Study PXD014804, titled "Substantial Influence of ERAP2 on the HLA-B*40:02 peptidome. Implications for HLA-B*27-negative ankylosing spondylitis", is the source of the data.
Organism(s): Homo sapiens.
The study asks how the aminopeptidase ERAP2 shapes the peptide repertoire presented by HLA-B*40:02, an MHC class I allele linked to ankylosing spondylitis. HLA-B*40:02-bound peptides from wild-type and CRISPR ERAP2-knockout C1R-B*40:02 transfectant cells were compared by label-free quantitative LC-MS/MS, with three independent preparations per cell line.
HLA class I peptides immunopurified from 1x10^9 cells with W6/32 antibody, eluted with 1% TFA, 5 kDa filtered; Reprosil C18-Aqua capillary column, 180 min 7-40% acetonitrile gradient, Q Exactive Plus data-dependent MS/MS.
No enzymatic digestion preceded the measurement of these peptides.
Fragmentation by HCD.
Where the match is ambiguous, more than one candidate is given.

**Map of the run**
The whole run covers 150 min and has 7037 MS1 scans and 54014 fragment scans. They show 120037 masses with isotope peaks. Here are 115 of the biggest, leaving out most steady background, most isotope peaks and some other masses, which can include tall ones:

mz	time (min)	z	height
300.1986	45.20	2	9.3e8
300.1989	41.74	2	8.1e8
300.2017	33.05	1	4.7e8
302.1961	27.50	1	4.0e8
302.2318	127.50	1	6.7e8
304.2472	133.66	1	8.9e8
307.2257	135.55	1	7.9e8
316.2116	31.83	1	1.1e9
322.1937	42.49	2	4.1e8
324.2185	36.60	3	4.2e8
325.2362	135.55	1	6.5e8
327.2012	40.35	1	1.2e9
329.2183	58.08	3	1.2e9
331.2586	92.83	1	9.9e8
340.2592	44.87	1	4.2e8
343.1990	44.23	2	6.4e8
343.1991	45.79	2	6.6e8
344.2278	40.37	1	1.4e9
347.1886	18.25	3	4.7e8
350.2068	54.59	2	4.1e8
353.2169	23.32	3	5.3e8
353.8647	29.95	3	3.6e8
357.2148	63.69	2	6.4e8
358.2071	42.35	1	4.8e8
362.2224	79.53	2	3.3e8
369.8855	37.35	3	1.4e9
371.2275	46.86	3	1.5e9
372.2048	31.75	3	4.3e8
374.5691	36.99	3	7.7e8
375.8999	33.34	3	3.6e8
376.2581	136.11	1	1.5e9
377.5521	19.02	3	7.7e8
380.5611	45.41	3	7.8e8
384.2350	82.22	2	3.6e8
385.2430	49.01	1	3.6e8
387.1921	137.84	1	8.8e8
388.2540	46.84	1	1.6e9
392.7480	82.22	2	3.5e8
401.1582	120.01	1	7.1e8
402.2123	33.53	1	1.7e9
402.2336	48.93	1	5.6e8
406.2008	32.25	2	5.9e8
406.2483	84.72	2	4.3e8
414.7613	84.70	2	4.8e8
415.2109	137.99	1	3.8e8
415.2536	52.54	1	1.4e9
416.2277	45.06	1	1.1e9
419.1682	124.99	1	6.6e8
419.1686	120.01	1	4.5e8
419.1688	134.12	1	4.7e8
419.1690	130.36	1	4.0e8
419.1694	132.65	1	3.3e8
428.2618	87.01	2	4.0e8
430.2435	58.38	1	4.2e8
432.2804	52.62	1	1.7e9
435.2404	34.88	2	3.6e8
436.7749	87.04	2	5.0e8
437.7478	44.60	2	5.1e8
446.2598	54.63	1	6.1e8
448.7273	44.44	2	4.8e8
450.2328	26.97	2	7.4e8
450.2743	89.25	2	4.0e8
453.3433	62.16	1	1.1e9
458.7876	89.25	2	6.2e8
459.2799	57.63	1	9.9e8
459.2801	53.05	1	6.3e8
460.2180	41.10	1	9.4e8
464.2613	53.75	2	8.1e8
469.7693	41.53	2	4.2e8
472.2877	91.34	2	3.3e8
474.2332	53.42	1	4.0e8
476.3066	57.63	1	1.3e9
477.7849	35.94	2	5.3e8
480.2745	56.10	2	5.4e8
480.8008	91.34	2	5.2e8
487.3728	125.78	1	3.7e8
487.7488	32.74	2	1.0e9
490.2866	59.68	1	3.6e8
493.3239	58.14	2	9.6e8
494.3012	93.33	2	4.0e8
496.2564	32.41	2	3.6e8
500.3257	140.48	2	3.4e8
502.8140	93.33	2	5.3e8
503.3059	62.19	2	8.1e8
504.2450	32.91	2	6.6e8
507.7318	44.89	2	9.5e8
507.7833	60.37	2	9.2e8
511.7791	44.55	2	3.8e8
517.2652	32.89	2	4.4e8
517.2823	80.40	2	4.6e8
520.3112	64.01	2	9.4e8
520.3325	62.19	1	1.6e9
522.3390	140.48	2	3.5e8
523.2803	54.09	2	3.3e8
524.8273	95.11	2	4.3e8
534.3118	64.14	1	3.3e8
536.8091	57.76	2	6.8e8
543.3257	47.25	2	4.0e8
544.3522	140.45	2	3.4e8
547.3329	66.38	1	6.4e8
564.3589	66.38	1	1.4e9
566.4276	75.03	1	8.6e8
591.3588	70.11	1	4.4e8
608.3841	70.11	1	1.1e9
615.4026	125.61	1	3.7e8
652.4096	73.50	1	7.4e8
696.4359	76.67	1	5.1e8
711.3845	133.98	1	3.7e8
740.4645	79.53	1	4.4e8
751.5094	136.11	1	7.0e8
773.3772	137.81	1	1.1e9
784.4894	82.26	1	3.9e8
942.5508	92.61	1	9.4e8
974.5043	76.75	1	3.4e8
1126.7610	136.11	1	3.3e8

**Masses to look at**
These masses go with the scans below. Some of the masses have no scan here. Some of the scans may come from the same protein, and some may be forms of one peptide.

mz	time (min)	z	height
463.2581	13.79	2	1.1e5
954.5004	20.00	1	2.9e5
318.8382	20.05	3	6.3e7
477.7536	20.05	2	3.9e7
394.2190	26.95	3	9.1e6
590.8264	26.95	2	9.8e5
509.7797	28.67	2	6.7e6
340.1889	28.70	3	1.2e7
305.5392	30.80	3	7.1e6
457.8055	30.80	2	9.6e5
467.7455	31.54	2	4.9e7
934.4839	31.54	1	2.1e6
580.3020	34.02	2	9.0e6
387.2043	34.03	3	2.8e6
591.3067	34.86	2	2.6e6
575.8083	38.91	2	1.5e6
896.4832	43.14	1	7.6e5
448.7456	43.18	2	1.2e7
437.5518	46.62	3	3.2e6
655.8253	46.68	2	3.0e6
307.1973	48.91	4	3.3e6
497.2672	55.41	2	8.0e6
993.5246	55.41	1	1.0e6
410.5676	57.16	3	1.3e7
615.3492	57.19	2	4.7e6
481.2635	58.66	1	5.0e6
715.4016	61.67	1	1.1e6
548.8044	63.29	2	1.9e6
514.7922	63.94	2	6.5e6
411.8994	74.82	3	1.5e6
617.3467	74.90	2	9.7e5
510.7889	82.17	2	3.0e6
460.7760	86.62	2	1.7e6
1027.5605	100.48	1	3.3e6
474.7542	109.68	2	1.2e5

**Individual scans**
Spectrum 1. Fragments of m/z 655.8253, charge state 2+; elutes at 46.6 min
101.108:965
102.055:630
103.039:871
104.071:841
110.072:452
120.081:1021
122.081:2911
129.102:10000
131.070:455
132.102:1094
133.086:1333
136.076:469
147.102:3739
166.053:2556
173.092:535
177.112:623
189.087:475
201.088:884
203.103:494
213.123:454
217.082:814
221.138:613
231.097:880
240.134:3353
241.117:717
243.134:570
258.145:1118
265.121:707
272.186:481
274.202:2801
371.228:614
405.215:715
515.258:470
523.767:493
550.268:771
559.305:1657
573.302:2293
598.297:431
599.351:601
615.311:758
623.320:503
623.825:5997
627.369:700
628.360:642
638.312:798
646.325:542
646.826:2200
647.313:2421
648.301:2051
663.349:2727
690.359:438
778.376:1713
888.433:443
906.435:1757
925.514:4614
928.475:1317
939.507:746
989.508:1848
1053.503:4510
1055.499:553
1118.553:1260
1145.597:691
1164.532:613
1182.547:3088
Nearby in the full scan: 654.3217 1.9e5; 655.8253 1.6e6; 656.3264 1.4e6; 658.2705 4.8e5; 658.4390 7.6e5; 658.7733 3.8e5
Marked peaks:
- a1, 101.108
- immonium E, 102.055
- immonium F, 120.081
- y1, 166.053
- b2-18, 240.134
- b2-17, 241.117
- b2, 258.145
- y2, 265.121
- b3, 405.215
- b4-18, 515.258
- b8^2+, 523.767
- y4, 550.268
- b9^2+, 573.302
- y5-64, 599.351
- p-64^2+, 623.825
- y5-17, 646.325
- p-18^2+, 646.826
- p-17^2+, 647.313
- b5, 648.301
- y5, 663.349
- y6, 778.376
- y7-18, 888.433
- y7, 906.435
- y8-64, 989.508
- y8, 1053.503
- y9-64, 1118.553
- b9, 1145.597
- y9-18, 1164.532
- y9, 1182.547
Proposed peptide: KEFQDLREVM[+15.9949], confident, 99%
From: mRNA export factor GLE1 (GLE1, Q53GS7)

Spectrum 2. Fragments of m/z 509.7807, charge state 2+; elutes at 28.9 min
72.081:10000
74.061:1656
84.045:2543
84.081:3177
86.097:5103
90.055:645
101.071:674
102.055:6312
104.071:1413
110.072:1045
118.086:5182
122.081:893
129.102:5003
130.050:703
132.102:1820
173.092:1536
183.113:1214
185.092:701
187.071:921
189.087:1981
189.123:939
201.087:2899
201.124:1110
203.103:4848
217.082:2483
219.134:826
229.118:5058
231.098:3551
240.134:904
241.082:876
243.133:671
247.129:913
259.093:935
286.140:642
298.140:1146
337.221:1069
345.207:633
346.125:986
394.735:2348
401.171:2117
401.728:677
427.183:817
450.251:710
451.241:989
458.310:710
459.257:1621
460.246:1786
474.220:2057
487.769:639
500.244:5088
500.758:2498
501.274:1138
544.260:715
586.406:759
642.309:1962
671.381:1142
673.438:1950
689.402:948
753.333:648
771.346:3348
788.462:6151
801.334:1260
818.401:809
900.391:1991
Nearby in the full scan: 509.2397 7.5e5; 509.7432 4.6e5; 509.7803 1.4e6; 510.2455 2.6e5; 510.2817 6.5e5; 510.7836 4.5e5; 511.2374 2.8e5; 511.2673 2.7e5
Marked peaks:
- immonium V, 72.081
- a1, 74.061
- immonium E-18, 84.045
- immonium K-17, 84.081
- immonium L/I, 86.097
- immonium E, 102.055
- y1, 118.086
- y2, 189.123
- a2, 203.103
- b2, 231.098
- y6^2+, 337.221
- b3, 346.125
- y7^2+, 394.735
- y8-18^2+, 450.251
- b8^2+, 451.241
- y4, 458.310
- y8^2+, 459.257
- y5, 586.406
- y6, 673.438
- y7, 788.462
Proposed peptide: TEDSKRIAV, confident, 99%
From: WD repeat-containing protein 1 (WDR1, O75083)

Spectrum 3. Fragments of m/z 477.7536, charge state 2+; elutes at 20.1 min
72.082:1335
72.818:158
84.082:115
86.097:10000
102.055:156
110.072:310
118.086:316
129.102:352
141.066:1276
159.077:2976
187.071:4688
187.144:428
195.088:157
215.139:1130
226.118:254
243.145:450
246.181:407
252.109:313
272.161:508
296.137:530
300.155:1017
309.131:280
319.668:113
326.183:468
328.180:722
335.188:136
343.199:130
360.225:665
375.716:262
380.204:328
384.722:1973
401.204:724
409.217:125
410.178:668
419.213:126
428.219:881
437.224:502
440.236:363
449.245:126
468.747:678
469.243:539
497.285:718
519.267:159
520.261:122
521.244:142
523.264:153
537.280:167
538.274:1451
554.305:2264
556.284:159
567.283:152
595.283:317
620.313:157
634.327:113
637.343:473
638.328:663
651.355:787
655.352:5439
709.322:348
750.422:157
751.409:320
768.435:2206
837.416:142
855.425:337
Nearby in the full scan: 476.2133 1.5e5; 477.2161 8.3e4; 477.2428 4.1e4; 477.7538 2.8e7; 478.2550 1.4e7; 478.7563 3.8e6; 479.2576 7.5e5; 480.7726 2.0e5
Marked peaks:
- immonium V, 72.082
- immonium K-17, 84.082
- immonium L/I, 86.097
- immonium E, 102.055
- immonium H, 110.072
- y1, 118.086
- a2, 159.077
- b2, 187.071
- internal IT-28, 187.144
- internal GH, 195.088
- internal IT, 215.139
- internal NK, 243.145
- y2, 246.181
- internal HN, 252.109
- a3, 272.161
- internal TGH, 296.137
- b3, 300.155
- internal GHN, 309.131
- y6-17^2+, 319.668
- y6^2+, 328.180
- y3-17, 343.199
- y3, 360.225
- y7-18^2+, 375.716
- internal HNK, 380.204
- y7^2+, 384.722
- b4, 401.204
- internal ITGH, 409.217
- internal TGHN, 410.178
- b8^2+, 419.213
- internal GHNK, 437.224
- y8-18^2+, 440.236
- y8^2+, 449.245
- p-18^2+, 468.747
- p-17^2+, 469.243
- y4, 497.285
- y5-17, 537.280
- y5, 554.305
- b6, 595.283
- y6-18, 637.343
- y6-17, 638.328
- y6, 655.352
- b7, 709.322
- y7-18, 750.422
- y7-17, 751.409
- y7, 768.435
- b8, 837.416
Proposed peptide: GEITGHNKV, confident, 99%
From: WD repeat-containing protein 1 (WDR1, O75083)

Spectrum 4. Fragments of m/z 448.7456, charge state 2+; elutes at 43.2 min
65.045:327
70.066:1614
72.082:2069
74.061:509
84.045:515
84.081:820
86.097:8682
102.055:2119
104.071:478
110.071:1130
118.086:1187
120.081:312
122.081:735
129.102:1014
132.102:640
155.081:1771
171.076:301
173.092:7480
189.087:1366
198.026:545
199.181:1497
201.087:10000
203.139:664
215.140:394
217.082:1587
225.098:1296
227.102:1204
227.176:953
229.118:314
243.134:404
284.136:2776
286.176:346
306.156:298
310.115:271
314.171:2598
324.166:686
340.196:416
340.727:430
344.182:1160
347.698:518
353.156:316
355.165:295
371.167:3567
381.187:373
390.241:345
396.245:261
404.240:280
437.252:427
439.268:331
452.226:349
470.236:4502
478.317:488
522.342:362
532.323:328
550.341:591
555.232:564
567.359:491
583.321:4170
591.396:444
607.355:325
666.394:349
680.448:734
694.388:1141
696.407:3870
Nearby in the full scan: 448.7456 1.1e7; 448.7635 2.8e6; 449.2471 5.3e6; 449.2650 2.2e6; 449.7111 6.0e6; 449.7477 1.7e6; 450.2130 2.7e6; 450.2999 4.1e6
Marked peaks:
- immonium V, 72.082
- immonium E-18, 84.045
- immonium L/I, 86.097
- immonium E, 102.055
- immonium H, 110.071
- a2, 173.092
- internal LL-28, 199.181
- b2, 201.087
- internal EL-28, 215.140
- internal SH, 225.098
- internal LL, 227.176
- internal EL, 243.134
- y3, 284.136
- a3, 286.176
- internal VSH-18, 306.156
- b3, 314.171
- internal VSH, 324.166
- y4-18, 353.156
- y4, 371.167
- internal VSHG, 381.187
- internal LVSH, 437.252
- y5-18, 452.226
- y5, 470.236
- y6, 583.321
- y7, 696.407
Proposed peptide: AELLVSHGA, confident, 99%
From: Protein phosphatase 1 regulatory inhibitor subunit 16B (PPP1R16B, Q96T49)

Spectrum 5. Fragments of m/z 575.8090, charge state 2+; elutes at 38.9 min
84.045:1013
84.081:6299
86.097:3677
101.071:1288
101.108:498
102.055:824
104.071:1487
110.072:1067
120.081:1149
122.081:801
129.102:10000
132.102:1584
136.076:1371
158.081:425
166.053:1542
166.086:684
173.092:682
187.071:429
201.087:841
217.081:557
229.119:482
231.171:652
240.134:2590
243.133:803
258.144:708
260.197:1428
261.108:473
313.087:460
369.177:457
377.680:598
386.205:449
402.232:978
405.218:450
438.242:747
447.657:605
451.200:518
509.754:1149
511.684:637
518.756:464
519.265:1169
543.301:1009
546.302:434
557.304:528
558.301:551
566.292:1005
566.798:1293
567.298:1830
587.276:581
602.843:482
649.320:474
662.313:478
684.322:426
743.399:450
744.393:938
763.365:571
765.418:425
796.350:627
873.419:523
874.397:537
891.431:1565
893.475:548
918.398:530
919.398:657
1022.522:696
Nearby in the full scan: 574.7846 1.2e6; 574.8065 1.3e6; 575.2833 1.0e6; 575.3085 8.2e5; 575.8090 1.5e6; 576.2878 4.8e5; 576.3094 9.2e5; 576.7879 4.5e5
Marked peaks:
- immonium E-18, 84.045
- immonium K-17, 84.081
- immonium L/I, 86.097
- immonium Q, 101.071
- a1, 101.108
- immonium E, 102.055
- immonium F, 120.081
- y1, 132.102
- b2-18, 240.134
- b2, 258.144
- y2, 260.197
- b3-17, 369.177
- b3, 386.205
- y7-18^2+, 438.242
- p-18^2+, 566.798
- p-17^2+, 567.298
- b5, 662.313
- b6, 763.365
- y6, 765.418
- b7-18, 873.419
- b7-17, 874.397
- b7, 891.431
- y7, 893.475
- y8, 1022.522
Proposed peptide: KEQFETQKL, confident, 99%
From: Centromere-associated protein E (CENPE, Q02224)

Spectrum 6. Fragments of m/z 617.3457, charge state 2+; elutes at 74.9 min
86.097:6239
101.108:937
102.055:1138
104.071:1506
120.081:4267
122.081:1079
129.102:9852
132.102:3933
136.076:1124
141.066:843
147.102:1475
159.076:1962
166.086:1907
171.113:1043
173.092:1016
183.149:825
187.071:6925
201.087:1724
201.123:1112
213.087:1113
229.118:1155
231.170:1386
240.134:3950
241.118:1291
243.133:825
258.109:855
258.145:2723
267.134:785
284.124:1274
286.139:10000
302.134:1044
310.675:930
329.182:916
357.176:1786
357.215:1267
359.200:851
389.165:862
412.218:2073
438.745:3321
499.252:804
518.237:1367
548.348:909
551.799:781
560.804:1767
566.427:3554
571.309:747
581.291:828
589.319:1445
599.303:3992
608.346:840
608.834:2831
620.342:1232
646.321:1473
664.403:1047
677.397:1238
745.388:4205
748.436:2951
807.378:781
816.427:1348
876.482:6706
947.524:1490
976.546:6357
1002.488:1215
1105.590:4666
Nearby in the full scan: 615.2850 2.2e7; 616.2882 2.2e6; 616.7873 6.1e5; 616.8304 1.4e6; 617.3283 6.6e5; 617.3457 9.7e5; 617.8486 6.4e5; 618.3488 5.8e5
Marked peaks:
- immonium L/I, 86.097
- a1, 101.108
- immonium E, 102.055
- immonium F, 120.081
- y1, 132.102
- b2-18, 240.134
- b2-17, 241.118
- b2, 258.145
- b3, 357.215
- b9^2+, 551.799
- p-18^2+, 608.346
- p-17^2+, 608.834
- y5, 677.397
- y6, 748.436
- y8, 976.546
- y9, 1105.590
Proposed peptide: KEVEAEFLRL, confident, 99%
From: Inositol 1,4,5-triphosphate receptor associated 2 (IRAG2, Q12912)
Probably co-isolated: GEVAPDAKSFVL, charge 2, m/z 616.83; its peaks: b2 187.071, y2 231.170, b3 286.139, b4 357.176, y6 664.403, y8 876.482, y9 947.524, b10 1002.488

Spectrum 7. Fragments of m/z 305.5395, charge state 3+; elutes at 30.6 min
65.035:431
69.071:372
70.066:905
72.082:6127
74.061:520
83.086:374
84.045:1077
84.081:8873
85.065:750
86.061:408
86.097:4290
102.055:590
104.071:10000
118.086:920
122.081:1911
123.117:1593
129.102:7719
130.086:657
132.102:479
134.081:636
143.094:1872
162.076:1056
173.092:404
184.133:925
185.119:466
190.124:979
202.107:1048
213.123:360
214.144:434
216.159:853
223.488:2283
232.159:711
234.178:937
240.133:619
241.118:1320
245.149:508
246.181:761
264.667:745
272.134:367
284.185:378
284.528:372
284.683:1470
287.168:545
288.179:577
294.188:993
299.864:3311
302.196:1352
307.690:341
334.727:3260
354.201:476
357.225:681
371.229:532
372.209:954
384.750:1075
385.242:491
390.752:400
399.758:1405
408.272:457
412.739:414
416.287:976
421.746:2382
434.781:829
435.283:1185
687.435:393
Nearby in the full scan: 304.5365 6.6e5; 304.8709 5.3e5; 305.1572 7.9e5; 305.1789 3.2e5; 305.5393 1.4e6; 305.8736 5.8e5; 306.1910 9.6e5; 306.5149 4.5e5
Marked peaks:
- immonium V, 72.082
- immonium E-18, 84.045
- immonium K-17, 84.081
- immonium L/I, 86.097
- immonium E, 102.055
- y1, 118.086
- b2-18, 240.133
- b2-17, 241.118
- y2, 246.181
- p-17^3+, 299.864
- b3-17, 354.201
- b3, 371.229
- y7-18^2+, 384.750
- y7-17^2+, 385.242
- b7-17^2+, 390.752
- y4, 416.287
Proposed peptide: KEIKGLKV, confident, 99%
From: Protein argonaute-2 (AGO2, Q9UKV8) (or a close relative)

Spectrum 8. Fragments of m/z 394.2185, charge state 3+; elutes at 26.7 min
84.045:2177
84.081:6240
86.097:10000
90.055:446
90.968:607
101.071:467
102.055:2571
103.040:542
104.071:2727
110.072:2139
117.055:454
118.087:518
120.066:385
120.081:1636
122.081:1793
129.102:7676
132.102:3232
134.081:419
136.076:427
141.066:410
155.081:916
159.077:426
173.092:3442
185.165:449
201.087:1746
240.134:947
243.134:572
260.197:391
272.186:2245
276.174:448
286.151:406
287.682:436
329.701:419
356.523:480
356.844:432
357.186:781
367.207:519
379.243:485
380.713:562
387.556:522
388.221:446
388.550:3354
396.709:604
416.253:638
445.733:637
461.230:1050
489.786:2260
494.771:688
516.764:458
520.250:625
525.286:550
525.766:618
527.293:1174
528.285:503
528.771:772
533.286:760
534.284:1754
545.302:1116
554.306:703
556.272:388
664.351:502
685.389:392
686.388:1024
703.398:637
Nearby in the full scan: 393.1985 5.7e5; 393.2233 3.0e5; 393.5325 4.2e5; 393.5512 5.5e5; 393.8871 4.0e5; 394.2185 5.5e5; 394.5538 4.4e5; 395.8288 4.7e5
Marked peaks:
- immonium E-18, 84.045
- immonium K-17, 84.081
- immonium L/I, 86.097
- immonium Q, 101.071
- immonium E, 102.055
- immonium H, 110.072
- y1, 132.102
- y2, 260.197
- b2, 286.151
- b3, 357.186
- b7^2+, 396.709
- b8^2+, 461.230
- b9-17^2+, 516.764
- b5, 527.293
- b6, 664.351
Proposed peptide: REALGHQEKL, confident, 99%
From: mRNA export factor GLE1 (GLE1, Q53GS7)

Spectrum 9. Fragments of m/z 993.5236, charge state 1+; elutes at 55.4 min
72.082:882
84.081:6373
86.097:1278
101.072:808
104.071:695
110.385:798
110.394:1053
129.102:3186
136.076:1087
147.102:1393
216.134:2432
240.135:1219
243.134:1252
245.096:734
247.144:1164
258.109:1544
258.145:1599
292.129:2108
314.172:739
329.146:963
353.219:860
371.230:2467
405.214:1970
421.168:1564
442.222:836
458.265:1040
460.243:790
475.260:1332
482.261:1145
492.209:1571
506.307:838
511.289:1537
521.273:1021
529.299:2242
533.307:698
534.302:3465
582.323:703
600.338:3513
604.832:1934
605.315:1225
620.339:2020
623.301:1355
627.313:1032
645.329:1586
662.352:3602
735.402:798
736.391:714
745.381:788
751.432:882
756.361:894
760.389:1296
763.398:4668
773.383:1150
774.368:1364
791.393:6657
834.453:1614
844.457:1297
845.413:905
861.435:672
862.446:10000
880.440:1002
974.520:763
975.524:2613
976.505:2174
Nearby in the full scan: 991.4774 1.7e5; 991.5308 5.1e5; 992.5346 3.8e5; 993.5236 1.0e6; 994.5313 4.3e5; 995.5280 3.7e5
Marked peaks:
- immonium K-17, 84.081
- immonium L/I, 86.097
- immonium Q, 101.072
- immonium Y, 136.076
- b2, 258.145
- y3-18, 314.172
- internal QEA, 329.146
- b3, 371.230
- internal IYQ, 405.214
- y4, 460.243
- internal YQEA, 492.209
- b4, 534.302
- y5, 623.301
- b5-17, 645.329
- b5, 662.352
- y6, 736.391
- a6, 763.398
- b6-18, 773.383
- b6-17, 774.368
- b6, 791.393
- b7-17, 845.413
- b7, 862.446
- p-18, 975.524
- p-17, 976.505
Proposed peptide: KEIYQEAL, confident, 99%
From: Tetratricopeptide repeat protein 19, mitochondrial (TTC19, Q6DKK2)

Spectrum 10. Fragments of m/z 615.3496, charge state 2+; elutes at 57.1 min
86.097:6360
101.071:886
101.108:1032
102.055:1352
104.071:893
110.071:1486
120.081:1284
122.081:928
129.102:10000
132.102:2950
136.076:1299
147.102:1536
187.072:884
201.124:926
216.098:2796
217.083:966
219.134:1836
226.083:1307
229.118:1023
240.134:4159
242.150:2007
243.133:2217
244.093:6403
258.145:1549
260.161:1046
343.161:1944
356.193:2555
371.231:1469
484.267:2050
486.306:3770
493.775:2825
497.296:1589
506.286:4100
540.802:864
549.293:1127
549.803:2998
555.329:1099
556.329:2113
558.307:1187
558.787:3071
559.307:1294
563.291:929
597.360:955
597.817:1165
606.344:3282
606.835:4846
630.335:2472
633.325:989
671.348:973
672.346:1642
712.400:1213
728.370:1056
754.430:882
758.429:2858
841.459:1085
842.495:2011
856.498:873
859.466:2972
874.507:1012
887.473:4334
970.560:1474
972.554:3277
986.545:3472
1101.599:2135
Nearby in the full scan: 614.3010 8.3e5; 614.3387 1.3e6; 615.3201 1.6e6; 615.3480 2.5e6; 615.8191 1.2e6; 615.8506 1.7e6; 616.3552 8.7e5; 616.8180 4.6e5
Marked peaks:
- immonium L/I, 86.097
- a1, 101.108
- immonium E, 102.055
- immonium H, 110.071
- immonium F, 120.081
- y1, 132.102
- y2-18, 201.124
- y2, 219.134
- b2-18, 240.134
- internal EI, 243.133
- b2, 258.145
- y3, 356.193
- b3, 371.231
- b8^2+, 506.286
- b9-18^2+, 540.802
- b9^2+, 549.803
- p-18^2+, 606.344
- p-17^2+, 606.835
- b5, 633.325
- y6, 712.400
- y7-18, 841.459
- b7-18, 856.498
- y7, 859.466
- b7, 874.507
- y8, 972.554
- y9, 1101.599
Proposed peptide: KEIFDKIHSL, confident, 99%
From: mRNA export factor GLE1 (GLE1, Q53GS7)

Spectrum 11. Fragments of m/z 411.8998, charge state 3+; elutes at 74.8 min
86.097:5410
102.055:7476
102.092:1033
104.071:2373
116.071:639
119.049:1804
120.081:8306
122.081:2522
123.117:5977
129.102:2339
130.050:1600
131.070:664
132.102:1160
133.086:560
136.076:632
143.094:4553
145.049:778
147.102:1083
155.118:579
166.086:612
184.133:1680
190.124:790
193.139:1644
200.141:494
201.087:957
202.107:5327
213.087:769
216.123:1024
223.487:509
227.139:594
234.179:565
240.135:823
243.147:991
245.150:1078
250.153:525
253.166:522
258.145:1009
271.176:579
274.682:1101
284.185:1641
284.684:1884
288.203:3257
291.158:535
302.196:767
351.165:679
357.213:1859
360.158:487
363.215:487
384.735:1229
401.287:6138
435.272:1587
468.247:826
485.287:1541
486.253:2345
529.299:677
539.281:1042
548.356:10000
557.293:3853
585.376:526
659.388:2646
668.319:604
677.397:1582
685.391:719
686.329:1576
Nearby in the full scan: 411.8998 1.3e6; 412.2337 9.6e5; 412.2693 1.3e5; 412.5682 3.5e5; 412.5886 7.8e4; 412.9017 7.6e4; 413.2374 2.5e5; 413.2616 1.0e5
Same neutral mass as scan 6, in a different charge state and at about the same time. The peaks in common include scan 6's b2, b3, y1 and y5.
Marked peaks:
- immonium L/I, 86.097
- immonium E, 102.055
- immonium F, 120.081
- y1, 132.102
- internal EA, 201.087
- b2-18, 240.135
- b2, 258.145
- y2-17, 271.176
- y4^2+, 274.682
- y2, 288.203
- b3, 357.213
- y3, 401.287
- b4-18, 468.247
- b4, 486.253
- a5, 529.299
- b5-18, 539.281
- y4, 548.356
- b5, 557.293
- y5-18, 659.388
- b6-18, 668.319
- y5, 677.397
- b6, 686.329
Proposed peptide: KEVEAEFLRL, confident, 99%
From: Inositol 1,4,5-triphosphate receptor associated 2 (IRAG2, Q12912)

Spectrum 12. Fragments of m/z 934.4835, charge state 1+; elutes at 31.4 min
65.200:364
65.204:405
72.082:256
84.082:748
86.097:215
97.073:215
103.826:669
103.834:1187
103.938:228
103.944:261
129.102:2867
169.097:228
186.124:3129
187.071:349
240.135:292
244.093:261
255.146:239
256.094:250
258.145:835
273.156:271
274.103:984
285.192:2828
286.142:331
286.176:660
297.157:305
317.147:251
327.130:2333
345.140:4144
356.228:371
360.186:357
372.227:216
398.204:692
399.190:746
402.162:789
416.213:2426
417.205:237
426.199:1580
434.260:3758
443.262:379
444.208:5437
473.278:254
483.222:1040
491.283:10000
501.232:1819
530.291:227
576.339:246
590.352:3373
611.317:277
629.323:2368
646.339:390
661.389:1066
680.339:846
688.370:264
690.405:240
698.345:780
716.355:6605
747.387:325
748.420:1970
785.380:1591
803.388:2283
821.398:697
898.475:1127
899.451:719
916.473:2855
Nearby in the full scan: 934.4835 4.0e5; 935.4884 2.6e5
Marked peaks:
- immonium V, 72.082
- immonium K-17, 84.082
- immonium L/I, 86.097
- internal GK, 186.124
- b2, 187.071
- internal SAV-18, 240.135
- internal GKS-18, 255.146
- internal SAV, 258.145
- internal GKS, 273.156
- b3, 274.103
- internal VGK, 285.192
- a4, 317.147
- b4, 345.140
- internal AVGK, 356.228
- internal GKSS, 360.186
- a5, 416.213
- b5-18, 426.199
- y4, 434.260
- b5, 444.208
- b6-18, 483.222
- y5, 491.283
- b6, 501.232
- y6, 590.352
- b7-18, 611.317
- b7, 629.323
- y7, 661.389
- b8-18, 698.345
- b8, 716.355
- y8, 748.420
- b9-18, 785.380
- b9, 803.388
- p-18, 916.473
Proposed peptide: GESAVGKSSL, confident, 99%
From: Ras-related protein Rab-5A (RAB5A, P20339) (or a close relative)

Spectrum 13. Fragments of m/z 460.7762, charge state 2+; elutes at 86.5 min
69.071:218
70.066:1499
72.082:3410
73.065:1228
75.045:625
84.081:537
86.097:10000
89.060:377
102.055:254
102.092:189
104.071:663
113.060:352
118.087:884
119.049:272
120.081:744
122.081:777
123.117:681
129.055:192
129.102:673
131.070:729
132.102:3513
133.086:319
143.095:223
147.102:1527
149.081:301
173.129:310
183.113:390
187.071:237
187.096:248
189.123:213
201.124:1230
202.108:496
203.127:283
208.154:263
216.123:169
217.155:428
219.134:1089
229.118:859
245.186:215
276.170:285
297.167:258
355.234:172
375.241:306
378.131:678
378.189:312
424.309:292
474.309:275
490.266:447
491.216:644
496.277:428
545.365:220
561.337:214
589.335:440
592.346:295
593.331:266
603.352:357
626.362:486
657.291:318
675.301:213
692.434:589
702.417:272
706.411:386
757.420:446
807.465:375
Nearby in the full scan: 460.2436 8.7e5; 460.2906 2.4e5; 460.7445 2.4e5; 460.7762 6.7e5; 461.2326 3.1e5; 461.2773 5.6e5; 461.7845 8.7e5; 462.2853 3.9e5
Marked peaks:
- immonium V, 72.082
- immonium K-17, 84.081
- immonium L/I, 86.097
- immonium F, 120.081
- y1, 132.102
- a2, 201.124
- y2, 219.134
- b2, 229.118
- internal FK, 276.170
- internal FKV, 375.241
- internal FKVV, 474.309
- internal DFKV, 490.266
- y5, 545.365
- b5, 603.352
- y6, 692.434
- b6, 702.417
- y7, 807.465
Proposed peptide: LDFKVVSL, confident, 99%
From: Mucosa-associated lymphoid tissue lymphoma translocation protein 1 (MALT1, Q9UDY8)

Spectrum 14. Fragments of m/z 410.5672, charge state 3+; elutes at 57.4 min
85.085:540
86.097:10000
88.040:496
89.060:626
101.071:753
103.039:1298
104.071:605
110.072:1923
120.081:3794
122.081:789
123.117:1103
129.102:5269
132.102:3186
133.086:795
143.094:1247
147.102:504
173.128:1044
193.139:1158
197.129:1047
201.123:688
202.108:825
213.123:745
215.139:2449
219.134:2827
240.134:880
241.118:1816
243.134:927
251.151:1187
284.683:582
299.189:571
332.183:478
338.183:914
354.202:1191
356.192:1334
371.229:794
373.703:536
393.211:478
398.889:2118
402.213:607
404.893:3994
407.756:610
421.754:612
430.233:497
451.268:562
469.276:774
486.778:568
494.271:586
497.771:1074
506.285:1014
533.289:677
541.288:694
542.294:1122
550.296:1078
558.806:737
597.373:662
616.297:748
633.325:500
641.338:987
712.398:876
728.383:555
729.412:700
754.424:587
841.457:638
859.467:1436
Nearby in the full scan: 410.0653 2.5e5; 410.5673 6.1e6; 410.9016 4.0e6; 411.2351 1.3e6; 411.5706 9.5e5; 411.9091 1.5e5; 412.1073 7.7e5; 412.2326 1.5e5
Same neutral mass as scan 10, at another charge and at about the same time. The peaks in common include scan 10's b3, b5, b8^2+, y1, y2, y3, y6 and y7.
Marked peaks:
- immonium L/I, 86.097
- immonium D, 88.040
- immonium H, 110.072
- immonium F, 120.081
- y1, 132.102
- y2-18, 201.123
- internal EI-28, 215.139
- y2, 219.134
- b2-18, 240.134
- b2-17, 241.118
- internal EI, 243.134
- internal IH, 251.151
- y5^2+, 299.189
- y3-18, 338.183
- b3-17, 354.202
- y3, 356.192
- b3, 371.229
- p-17^3+, 404.893
- y7^2+, 430.233
- y4-18, 451.268
- y4, 469.276
- y8^2+, 486.778
- internal DKIH, 494.271
- b8-17^2+, 497.771
- b8^2+, 506.285
- b9-17^2+, 541.288
- y9-18^2+, 542.294
- y5, 597.373
- b5-17, 616.297
- b5, 633.325
- y6, 712.398
- y7-18, 841.457
- y7, 859.467
Proposed peptide: KEIFDKIHSL, confident, 99%
From: mRNA export factor GLE1 (GLE1, Q53GS7)

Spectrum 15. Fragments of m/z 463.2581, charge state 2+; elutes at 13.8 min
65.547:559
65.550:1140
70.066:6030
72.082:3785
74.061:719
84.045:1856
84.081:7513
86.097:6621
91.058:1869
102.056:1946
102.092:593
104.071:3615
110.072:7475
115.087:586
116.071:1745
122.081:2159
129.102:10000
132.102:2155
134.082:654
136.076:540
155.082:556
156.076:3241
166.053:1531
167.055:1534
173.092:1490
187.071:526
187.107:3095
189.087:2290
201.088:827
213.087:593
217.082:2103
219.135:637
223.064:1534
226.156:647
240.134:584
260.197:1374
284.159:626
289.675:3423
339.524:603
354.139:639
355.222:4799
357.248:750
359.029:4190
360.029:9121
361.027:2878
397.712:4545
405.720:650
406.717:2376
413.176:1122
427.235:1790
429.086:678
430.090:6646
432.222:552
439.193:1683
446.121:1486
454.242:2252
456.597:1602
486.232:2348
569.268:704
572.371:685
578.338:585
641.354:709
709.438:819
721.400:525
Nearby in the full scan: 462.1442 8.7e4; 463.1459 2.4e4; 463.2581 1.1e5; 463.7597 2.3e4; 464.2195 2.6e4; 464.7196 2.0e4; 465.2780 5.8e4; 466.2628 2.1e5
Marked peaks:
- immonium P, 70.066
- immonium E-18, 84.045
- immonium K-17, 84.081
- immonium L/I, 86.097
- immonium E, 102.056
- immonium H, 110.072
- y1, 132.102
- a2, 189.087
- b2, 217.082
- y2, 260.197
- b3, 354.139
- y6^2+, 355.222
- y3, 357.248
- b7^2+, 397.712
- b5, 569.268
- y5, 572.371
- y6, 709.438
Proposed peptide: SEHKSPKL, confident, 99%
From: Protein FAM161A (FAM161A, Q3B820)

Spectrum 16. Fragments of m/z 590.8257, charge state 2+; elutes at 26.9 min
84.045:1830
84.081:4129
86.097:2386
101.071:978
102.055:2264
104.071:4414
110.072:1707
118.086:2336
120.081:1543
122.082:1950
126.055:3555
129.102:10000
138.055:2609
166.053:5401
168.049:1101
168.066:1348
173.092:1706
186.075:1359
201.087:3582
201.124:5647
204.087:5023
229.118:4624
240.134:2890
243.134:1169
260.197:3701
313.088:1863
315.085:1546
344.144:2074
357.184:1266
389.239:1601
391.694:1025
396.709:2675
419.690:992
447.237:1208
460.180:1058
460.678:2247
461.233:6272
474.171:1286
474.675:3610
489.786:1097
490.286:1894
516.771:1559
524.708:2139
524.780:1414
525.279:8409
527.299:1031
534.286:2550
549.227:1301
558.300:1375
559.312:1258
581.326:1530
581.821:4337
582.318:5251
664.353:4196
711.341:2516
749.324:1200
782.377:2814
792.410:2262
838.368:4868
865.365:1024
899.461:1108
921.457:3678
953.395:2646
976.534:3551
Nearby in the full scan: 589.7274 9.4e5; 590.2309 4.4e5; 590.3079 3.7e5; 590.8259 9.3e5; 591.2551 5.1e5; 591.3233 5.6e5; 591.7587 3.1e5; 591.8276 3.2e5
The same neutral mass as scan 8, at another charge and at about the same time. The peaks in common include that scan's b3, b5, b6, b7^2+, b8^2+ and y2.
Marked peaks:
- immonium E-18, 84.045
- immonium K-17, 84.081
- immonium L/I, 86.097
- immonium Q, 101.071
- immonium E, 102.055
- immonium H, 110.072
- y2, 260.197
- b3, 357.184
- y3, 389.239
- b7^2+, 396.709
- b8^2+, 461.233
- b9-17^2+, 516.771
- b9^2+, 525.279
- b5, 527.299
- p-18^2+, 581.821
- p-17^2+, 582.318
- b6, 664.353
- b7, 792.410
- b8, 921.457
Proposed peptide: REALGHQEKL, confident, 99%
From: mRNA export factor GLE1 (GLE1, Q53GS7)

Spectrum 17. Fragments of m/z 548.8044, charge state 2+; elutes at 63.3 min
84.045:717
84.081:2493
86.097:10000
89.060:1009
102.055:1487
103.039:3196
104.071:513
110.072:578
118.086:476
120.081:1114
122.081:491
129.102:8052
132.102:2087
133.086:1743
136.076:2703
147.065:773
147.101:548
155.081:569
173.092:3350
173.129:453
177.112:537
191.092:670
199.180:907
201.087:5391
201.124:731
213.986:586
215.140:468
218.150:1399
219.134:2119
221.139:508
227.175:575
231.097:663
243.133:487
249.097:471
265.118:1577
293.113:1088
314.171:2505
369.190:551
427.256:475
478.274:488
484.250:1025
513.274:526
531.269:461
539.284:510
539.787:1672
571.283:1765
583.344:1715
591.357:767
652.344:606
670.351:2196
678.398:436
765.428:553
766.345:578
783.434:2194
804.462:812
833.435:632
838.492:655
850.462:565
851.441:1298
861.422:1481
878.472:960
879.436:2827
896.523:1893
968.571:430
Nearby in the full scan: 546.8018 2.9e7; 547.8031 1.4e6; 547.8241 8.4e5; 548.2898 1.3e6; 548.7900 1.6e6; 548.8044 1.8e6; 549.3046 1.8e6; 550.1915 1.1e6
Against scan 4, this peptide measures about 200.12 Da heavier. The peaks in common include scan 4's b2 and b3. Shifted by that mass: scan 4's y3 to 484.250 (y5 here), y4 to 571.283 (y6 here), y5 to 670.351 (y7 here), y6 to 783.434 (y8 here), y7 to 896.523 (y9 here).
Marked peaks:
- immonium E-18, 84.045
- immonium L/I, 86.097
- immonium E, 102.055
- immonium H, 110.072
- y1, 132.102
- a2, 173.092
- internal LL-28, 199.180
- b2, 201.087
- y2-18, 201.124
- internal EL-28, 215.140
- y2, 219.134
- internal LL, 227.175
- internal EL, 243.133
- b3, 314.171
- b4, 427.256
- y5, 484.250
- y6, 571.283
- y7-18, 652.344
- y7, 670.351
- y8-18, 765.428
- y8, 783.434
- b9, 878.472
- y9, 896.523
Proposed peptide: AELLVSHGASL, confident, 99%
From: Protein phosphatase 1 regulatory inhibitor subunit 16B (PPP1R16B, Q96T49)

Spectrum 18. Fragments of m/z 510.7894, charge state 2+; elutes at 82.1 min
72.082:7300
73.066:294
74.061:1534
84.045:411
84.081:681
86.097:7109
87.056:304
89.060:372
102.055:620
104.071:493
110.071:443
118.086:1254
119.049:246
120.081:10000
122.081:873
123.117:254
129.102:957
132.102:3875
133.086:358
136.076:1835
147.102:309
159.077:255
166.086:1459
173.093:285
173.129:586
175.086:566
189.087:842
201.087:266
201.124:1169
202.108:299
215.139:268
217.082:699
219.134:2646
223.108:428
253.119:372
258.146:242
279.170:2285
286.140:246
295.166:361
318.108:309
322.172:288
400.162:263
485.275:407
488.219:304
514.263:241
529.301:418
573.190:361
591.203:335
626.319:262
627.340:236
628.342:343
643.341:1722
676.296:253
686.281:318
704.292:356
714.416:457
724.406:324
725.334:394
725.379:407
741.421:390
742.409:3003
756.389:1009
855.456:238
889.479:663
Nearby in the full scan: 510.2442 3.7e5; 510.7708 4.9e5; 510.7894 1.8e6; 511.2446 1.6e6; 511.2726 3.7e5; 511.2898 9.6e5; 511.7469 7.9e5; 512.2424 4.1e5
Marked peaks:
- immonium V, 72.082
- immonium T, 74.061
- immonium E-18, 84.045
- immonium K-17, 84.081
- immonium L/I, 86.097
- immonium N, 87.056
- immonium E, 102.055
- immonium F, 120.081
- y1, 132.102
- internal TG, 159.077
- b2, 258.146
- y2, 279.170
- b6^2+, 322.172
- b5, 529.301
- b6-17, 626.319
- b6, 643.341
- a7, 714.416
- b7-18, 724.406
- b7-17, 725.379
- b7, 742.409
- b8, 889.479
Proposed peptide: KETGLNVFL, confident, 99%
From: Mucosa-associated lymphoid tissue lymphoma translocation protein 1 (MALT1, Q9UDY8)

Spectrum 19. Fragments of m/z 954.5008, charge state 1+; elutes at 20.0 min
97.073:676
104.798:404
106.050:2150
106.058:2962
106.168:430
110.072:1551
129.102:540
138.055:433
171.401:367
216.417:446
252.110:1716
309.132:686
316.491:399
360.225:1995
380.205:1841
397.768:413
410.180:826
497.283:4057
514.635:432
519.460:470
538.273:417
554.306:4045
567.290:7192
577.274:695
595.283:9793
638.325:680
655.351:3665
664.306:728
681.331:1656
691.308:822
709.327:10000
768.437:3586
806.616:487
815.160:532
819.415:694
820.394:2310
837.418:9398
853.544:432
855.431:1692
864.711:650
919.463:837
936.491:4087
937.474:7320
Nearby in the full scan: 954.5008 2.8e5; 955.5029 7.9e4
The same neutral mass as scan 3, at another charge and at about the same time. Shared peaks include that scan's b6, b7, b8, y3, y4, y5, y6 and y7.
Marked peaks:
- immonium H, 110.072
- internal HN, 252.110
- internal GHN, 309.132
- y3, 360.225
- internal HNK, 380.205
- internal TGHN, 410.180
- y4, 497.283
- y5, 554.306
- a6, 567.290
- b6-18, 577.274
- b6, 595.283
- y6-17, 638.325
- y6, 655.351
- a7, 681.331
- b7-18, 691.308
- b7, 709.327
- y7, 768.437
- b8-18, 819.415
- b8-17, 820.394
- b8, 837.418
- p-18, 936.491
- p-17, 937.474
Proposed peptide: GEITGHNKV, confident, 99%
From: WD repeat-containing protein 1 (WDR1, O75083)

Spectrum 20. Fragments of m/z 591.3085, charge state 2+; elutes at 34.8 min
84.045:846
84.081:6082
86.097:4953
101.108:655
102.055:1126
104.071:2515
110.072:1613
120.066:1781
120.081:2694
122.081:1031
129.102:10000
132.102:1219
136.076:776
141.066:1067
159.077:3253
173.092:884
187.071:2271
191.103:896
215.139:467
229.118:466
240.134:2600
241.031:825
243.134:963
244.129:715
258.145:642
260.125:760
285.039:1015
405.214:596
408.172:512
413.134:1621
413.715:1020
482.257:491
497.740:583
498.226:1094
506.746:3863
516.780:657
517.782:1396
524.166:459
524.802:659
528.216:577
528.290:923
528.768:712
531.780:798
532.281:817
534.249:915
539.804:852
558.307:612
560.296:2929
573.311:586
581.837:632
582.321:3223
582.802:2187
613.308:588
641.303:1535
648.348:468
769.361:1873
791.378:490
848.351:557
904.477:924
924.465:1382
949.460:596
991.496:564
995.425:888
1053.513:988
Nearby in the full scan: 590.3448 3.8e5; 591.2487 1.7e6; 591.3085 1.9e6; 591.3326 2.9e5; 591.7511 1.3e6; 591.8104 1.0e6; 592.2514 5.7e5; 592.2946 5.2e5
Marked peaks:
- immonium E-18, 84.045
- immonium K-17, 84.081
- immonium L/I, 86.097
- a1, 101.108
- y1-18, 102.055
- y1, 120.066
- immonium F, 120.081
- y2-18, 173.092
- y2, 191.103
- b2-18, 240.134
- b2, 258.145
- y3-18, 260.125
- b3, 405.214
- b9^2+, 531.780
- b9^2+ isotope, 532.281
- b4, 534.249
- p-17^2+, 582.802
- y6, 648.348
- b6, 791.378
- b7, 904.477
- y8, 924.465
- b8, 991.496
- y9, 1053.513
Proposed peptide: KEFEKEISAT, confident, 99%
From: Centromere-associated protein E (CENPE, Q02224)

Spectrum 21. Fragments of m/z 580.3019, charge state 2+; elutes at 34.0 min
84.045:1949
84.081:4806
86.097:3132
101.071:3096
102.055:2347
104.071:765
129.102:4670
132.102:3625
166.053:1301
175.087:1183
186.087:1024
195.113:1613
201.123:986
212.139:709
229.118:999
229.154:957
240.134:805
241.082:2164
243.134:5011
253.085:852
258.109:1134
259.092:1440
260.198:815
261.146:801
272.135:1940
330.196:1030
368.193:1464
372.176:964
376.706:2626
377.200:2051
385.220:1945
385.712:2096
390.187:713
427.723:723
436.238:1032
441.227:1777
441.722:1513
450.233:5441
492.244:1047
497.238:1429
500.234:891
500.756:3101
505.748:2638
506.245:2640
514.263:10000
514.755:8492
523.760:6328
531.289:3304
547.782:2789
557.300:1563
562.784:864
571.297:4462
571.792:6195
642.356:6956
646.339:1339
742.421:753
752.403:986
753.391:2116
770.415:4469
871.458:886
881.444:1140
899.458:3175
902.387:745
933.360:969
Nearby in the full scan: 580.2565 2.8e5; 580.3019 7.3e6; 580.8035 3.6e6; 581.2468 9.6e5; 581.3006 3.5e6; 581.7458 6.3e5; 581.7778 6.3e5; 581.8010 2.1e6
Marked peaks:
- immonium E-18, 84.045
- immonium K-17, 84.081
- immonium L/I, 86.097
- immonium Q, 101.071
- immonium E, 102.055
- y1, 132.102
- internal DL-28, 201.123
- internal DL, 229.118
- internal EE-18, 241.082
- y2-18, 243.134
- internal QE, 258.109
- internal EE, 259.092
- y2, 261.146
- b2, 272.135
- b3-17, 368.193
- y3-18, 372.176
- b6-18^2+, 376.706
- b6-17^2+, 377.200
- b3, 385.220
- b6^2+, 385.712
- y3, 390.187
- b7-18^2+, 441.227
- b7-17^2+, 441.722
- b7^2+, 450.233
- b4-17, 497.238
- y4-18, 500.234
- b8-18^2+, 505.748
- b8-17^2+, 506.245
- b4, 514.263
- b8^2+, 514.755
- p-18^2+, 571.297
- p-17^2+, 571.792
- b5, 642.356
- y5, 646.339
- a6, 742.421
- b6-18, 752.403
- b6-17, 753.391
- b6, 770.415
- a7, 871.458
- b7-18, 881.444
- b7, 899.458
Proposed peptide: RDLEKQEEL, confident, 99%
From: Centromere-associated protein E (CENPE, Q02224)

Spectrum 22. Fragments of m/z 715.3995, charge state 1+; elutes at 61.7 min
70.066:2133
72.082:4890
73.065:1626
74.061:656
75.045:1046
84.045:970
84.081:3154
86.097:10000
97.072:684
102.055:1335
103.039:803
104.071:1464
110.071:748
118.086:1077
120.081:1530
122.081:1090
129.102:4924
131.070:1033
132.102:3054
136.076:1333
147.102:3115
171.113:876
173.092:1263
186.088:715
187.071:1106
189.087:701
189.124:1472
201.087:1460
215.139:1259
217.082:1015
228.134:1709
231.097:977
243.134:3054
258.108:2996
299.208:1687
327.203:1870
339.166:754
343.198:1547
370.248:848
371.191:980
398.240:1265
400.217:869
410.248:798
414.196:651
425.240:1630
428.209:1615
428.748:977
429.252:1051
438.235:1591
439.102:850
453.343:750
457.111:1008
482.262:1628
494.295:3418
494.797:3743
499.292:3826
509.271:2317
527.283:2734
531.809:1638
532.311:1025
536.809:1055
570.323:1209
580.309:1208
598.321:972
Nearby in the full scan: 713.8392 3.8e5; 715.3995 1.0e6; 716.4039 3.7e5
Marked peaks:
- immonium V, 72.082
- immonium L/I, 86.097
- y1, 118.086
- y2-18, 171.113
- b2, 187.071
- y2, 189.124
- y3-18, 228.134
- b3, 258.108
- y4-18, 327.203
- a4, 343.198
- b4, 371.191
- b6-18, 509.271
- b6, 527.283
- a7, 570.323
- b7-18, 580.309
- b7, 598.321
Proposed peptide: DAAIVGAV, possible, 50%; alternatively AEGLGVAV, possible, 40%
The evidence is split between these peptides.

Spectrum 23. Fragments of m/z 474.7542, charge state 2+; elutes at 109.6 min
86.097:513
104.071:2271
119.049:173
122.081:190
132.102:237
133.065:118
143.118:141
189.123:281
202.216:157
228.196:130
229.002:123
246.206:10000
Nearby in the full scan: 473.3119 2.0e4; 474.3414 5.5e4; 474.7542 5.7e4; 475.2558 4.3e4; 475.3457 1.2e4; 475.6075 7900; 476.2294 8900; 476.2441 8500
Marked peaks:
- immonium L/I, 86.097
- y1, 132.102
- y2, 189.123
Proposed peptide: AEADFLLGL, unlikely, 30%; alternatively other, likely, 70%
From: Caspase-10 (CASP10, Q92851), if the peptide is right

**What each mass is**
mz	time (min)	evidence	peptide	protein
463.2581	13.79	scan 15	SEHKSPKL	FAM161A
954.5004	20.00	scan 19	GEITGHNKV	WDR1
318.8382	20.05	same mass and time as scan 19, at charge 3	GEITGHNKV	WDR1
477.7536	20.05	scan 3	GEITGHNKV	WDR1
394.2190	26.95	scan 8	REALGHQEKL	GLE1
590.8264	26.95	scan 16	REALGHQEKL	GLE1
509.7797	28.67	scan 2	TEDSKRIAV	WDR1
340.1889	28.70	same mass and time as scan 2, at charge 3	TEDSKRIAV	WDR1
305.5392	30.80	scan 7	KEIKGLKV	AGO2 (or a close relative)
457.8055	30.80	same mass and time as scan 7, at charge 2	KEIKGLKV	AGO2 (or a close relative)
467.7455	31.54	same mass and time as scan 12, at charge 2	GESAVGKSSL	RAB5A (or a close relative)
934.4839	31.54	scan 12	GESAVGKSSL	RAB5A (or a close relative)
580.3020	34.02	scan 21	RDLEKQEEL	CENPE
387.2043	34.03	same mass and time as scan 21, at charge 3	RDLEKQEEL	CENPE
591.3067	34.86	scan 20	KEFEKEISAT	CENPE
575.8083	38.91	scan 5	KEQFETQKL	CENPE
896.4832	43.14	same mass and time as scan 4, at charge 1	AELLVSHGA	PPP1R16B
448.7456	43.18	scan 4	AELLVSHGA	PPP1R16B
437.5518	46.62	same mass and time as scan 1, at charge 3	KEFQDLREVM[+15.9949]	GLE1
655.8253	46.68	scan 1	KEFQDLREVM[+15.9949]	GLE1
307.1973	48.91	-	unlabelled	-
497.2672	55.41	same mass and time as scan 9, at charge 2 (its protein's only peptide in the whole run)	KEIYQEAL	TTC19 (rests on one peptide)
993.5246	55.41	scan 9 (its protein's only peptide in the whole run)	KEIYQEAL	TTC19 (rests on one peptide)
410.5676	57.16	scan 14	KEIFDKIHSL	GLE1
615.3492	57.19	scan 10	KEIFDKIHSL	GLE1
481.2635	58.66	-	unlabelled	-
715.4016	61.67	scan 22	DAAIVGAV (uncertain)	-
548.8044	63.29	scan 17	AELLVSHGASL	PPP1R16B
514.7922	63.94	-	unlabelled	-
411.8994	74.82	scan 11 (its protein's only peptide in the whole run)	KEVEAEFLRL	IRAG2 (rests on one peptide)
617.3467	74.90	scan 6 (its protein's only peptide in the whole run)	KEVEAEFLRL	IRAG2 (rests on one peptide)
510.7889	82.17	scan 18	KETGLNVFL	MALT1
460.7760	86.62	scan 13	LDFKVVSL	MALT1
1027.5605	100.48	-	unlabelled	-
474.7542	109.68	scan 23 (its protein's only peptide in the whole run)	AEADFLLGL (only a guess)	CASP10, if the peptide is right (rests on one peptide)

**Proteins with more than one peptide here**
- Scans 1, 8, 10, 14 and 16: 3 peptides of mRNA export factor GLE1 (GLE1, Q53GS7). These scans cover residues 182-191, 196-205 and 442-451 of its 698 residues.
- Scans 2, 3 and 19: 2 peptides of WD repeat-containing protein 1 (WDR1, O75083). These scans cover residues 111-119 and 140-148 of its 606 residues.
- Scans 4 and 17: 2 peptides of Protein phosphatase 1 regulatory inhibitor subunit 16B (PPP1R16B, Q96T49). These scans cover residues 278-288 of its 567 residues.
- Scans 5, 20 and 21: 3 peptides of Centromere-associated protein E (CENPE, Q02224). These scans cover residues 1650-1658, 1715-1723 and 2476-2485 of its 2701 residues.
- Scans 13 and 18: 2 peptides of Mucosa-associated lymphoid tissue lymphoma translocation protein 1 (MALT1, Q9UDY8). These scans cover residues 376-383 and 452-460 of its 824 residues.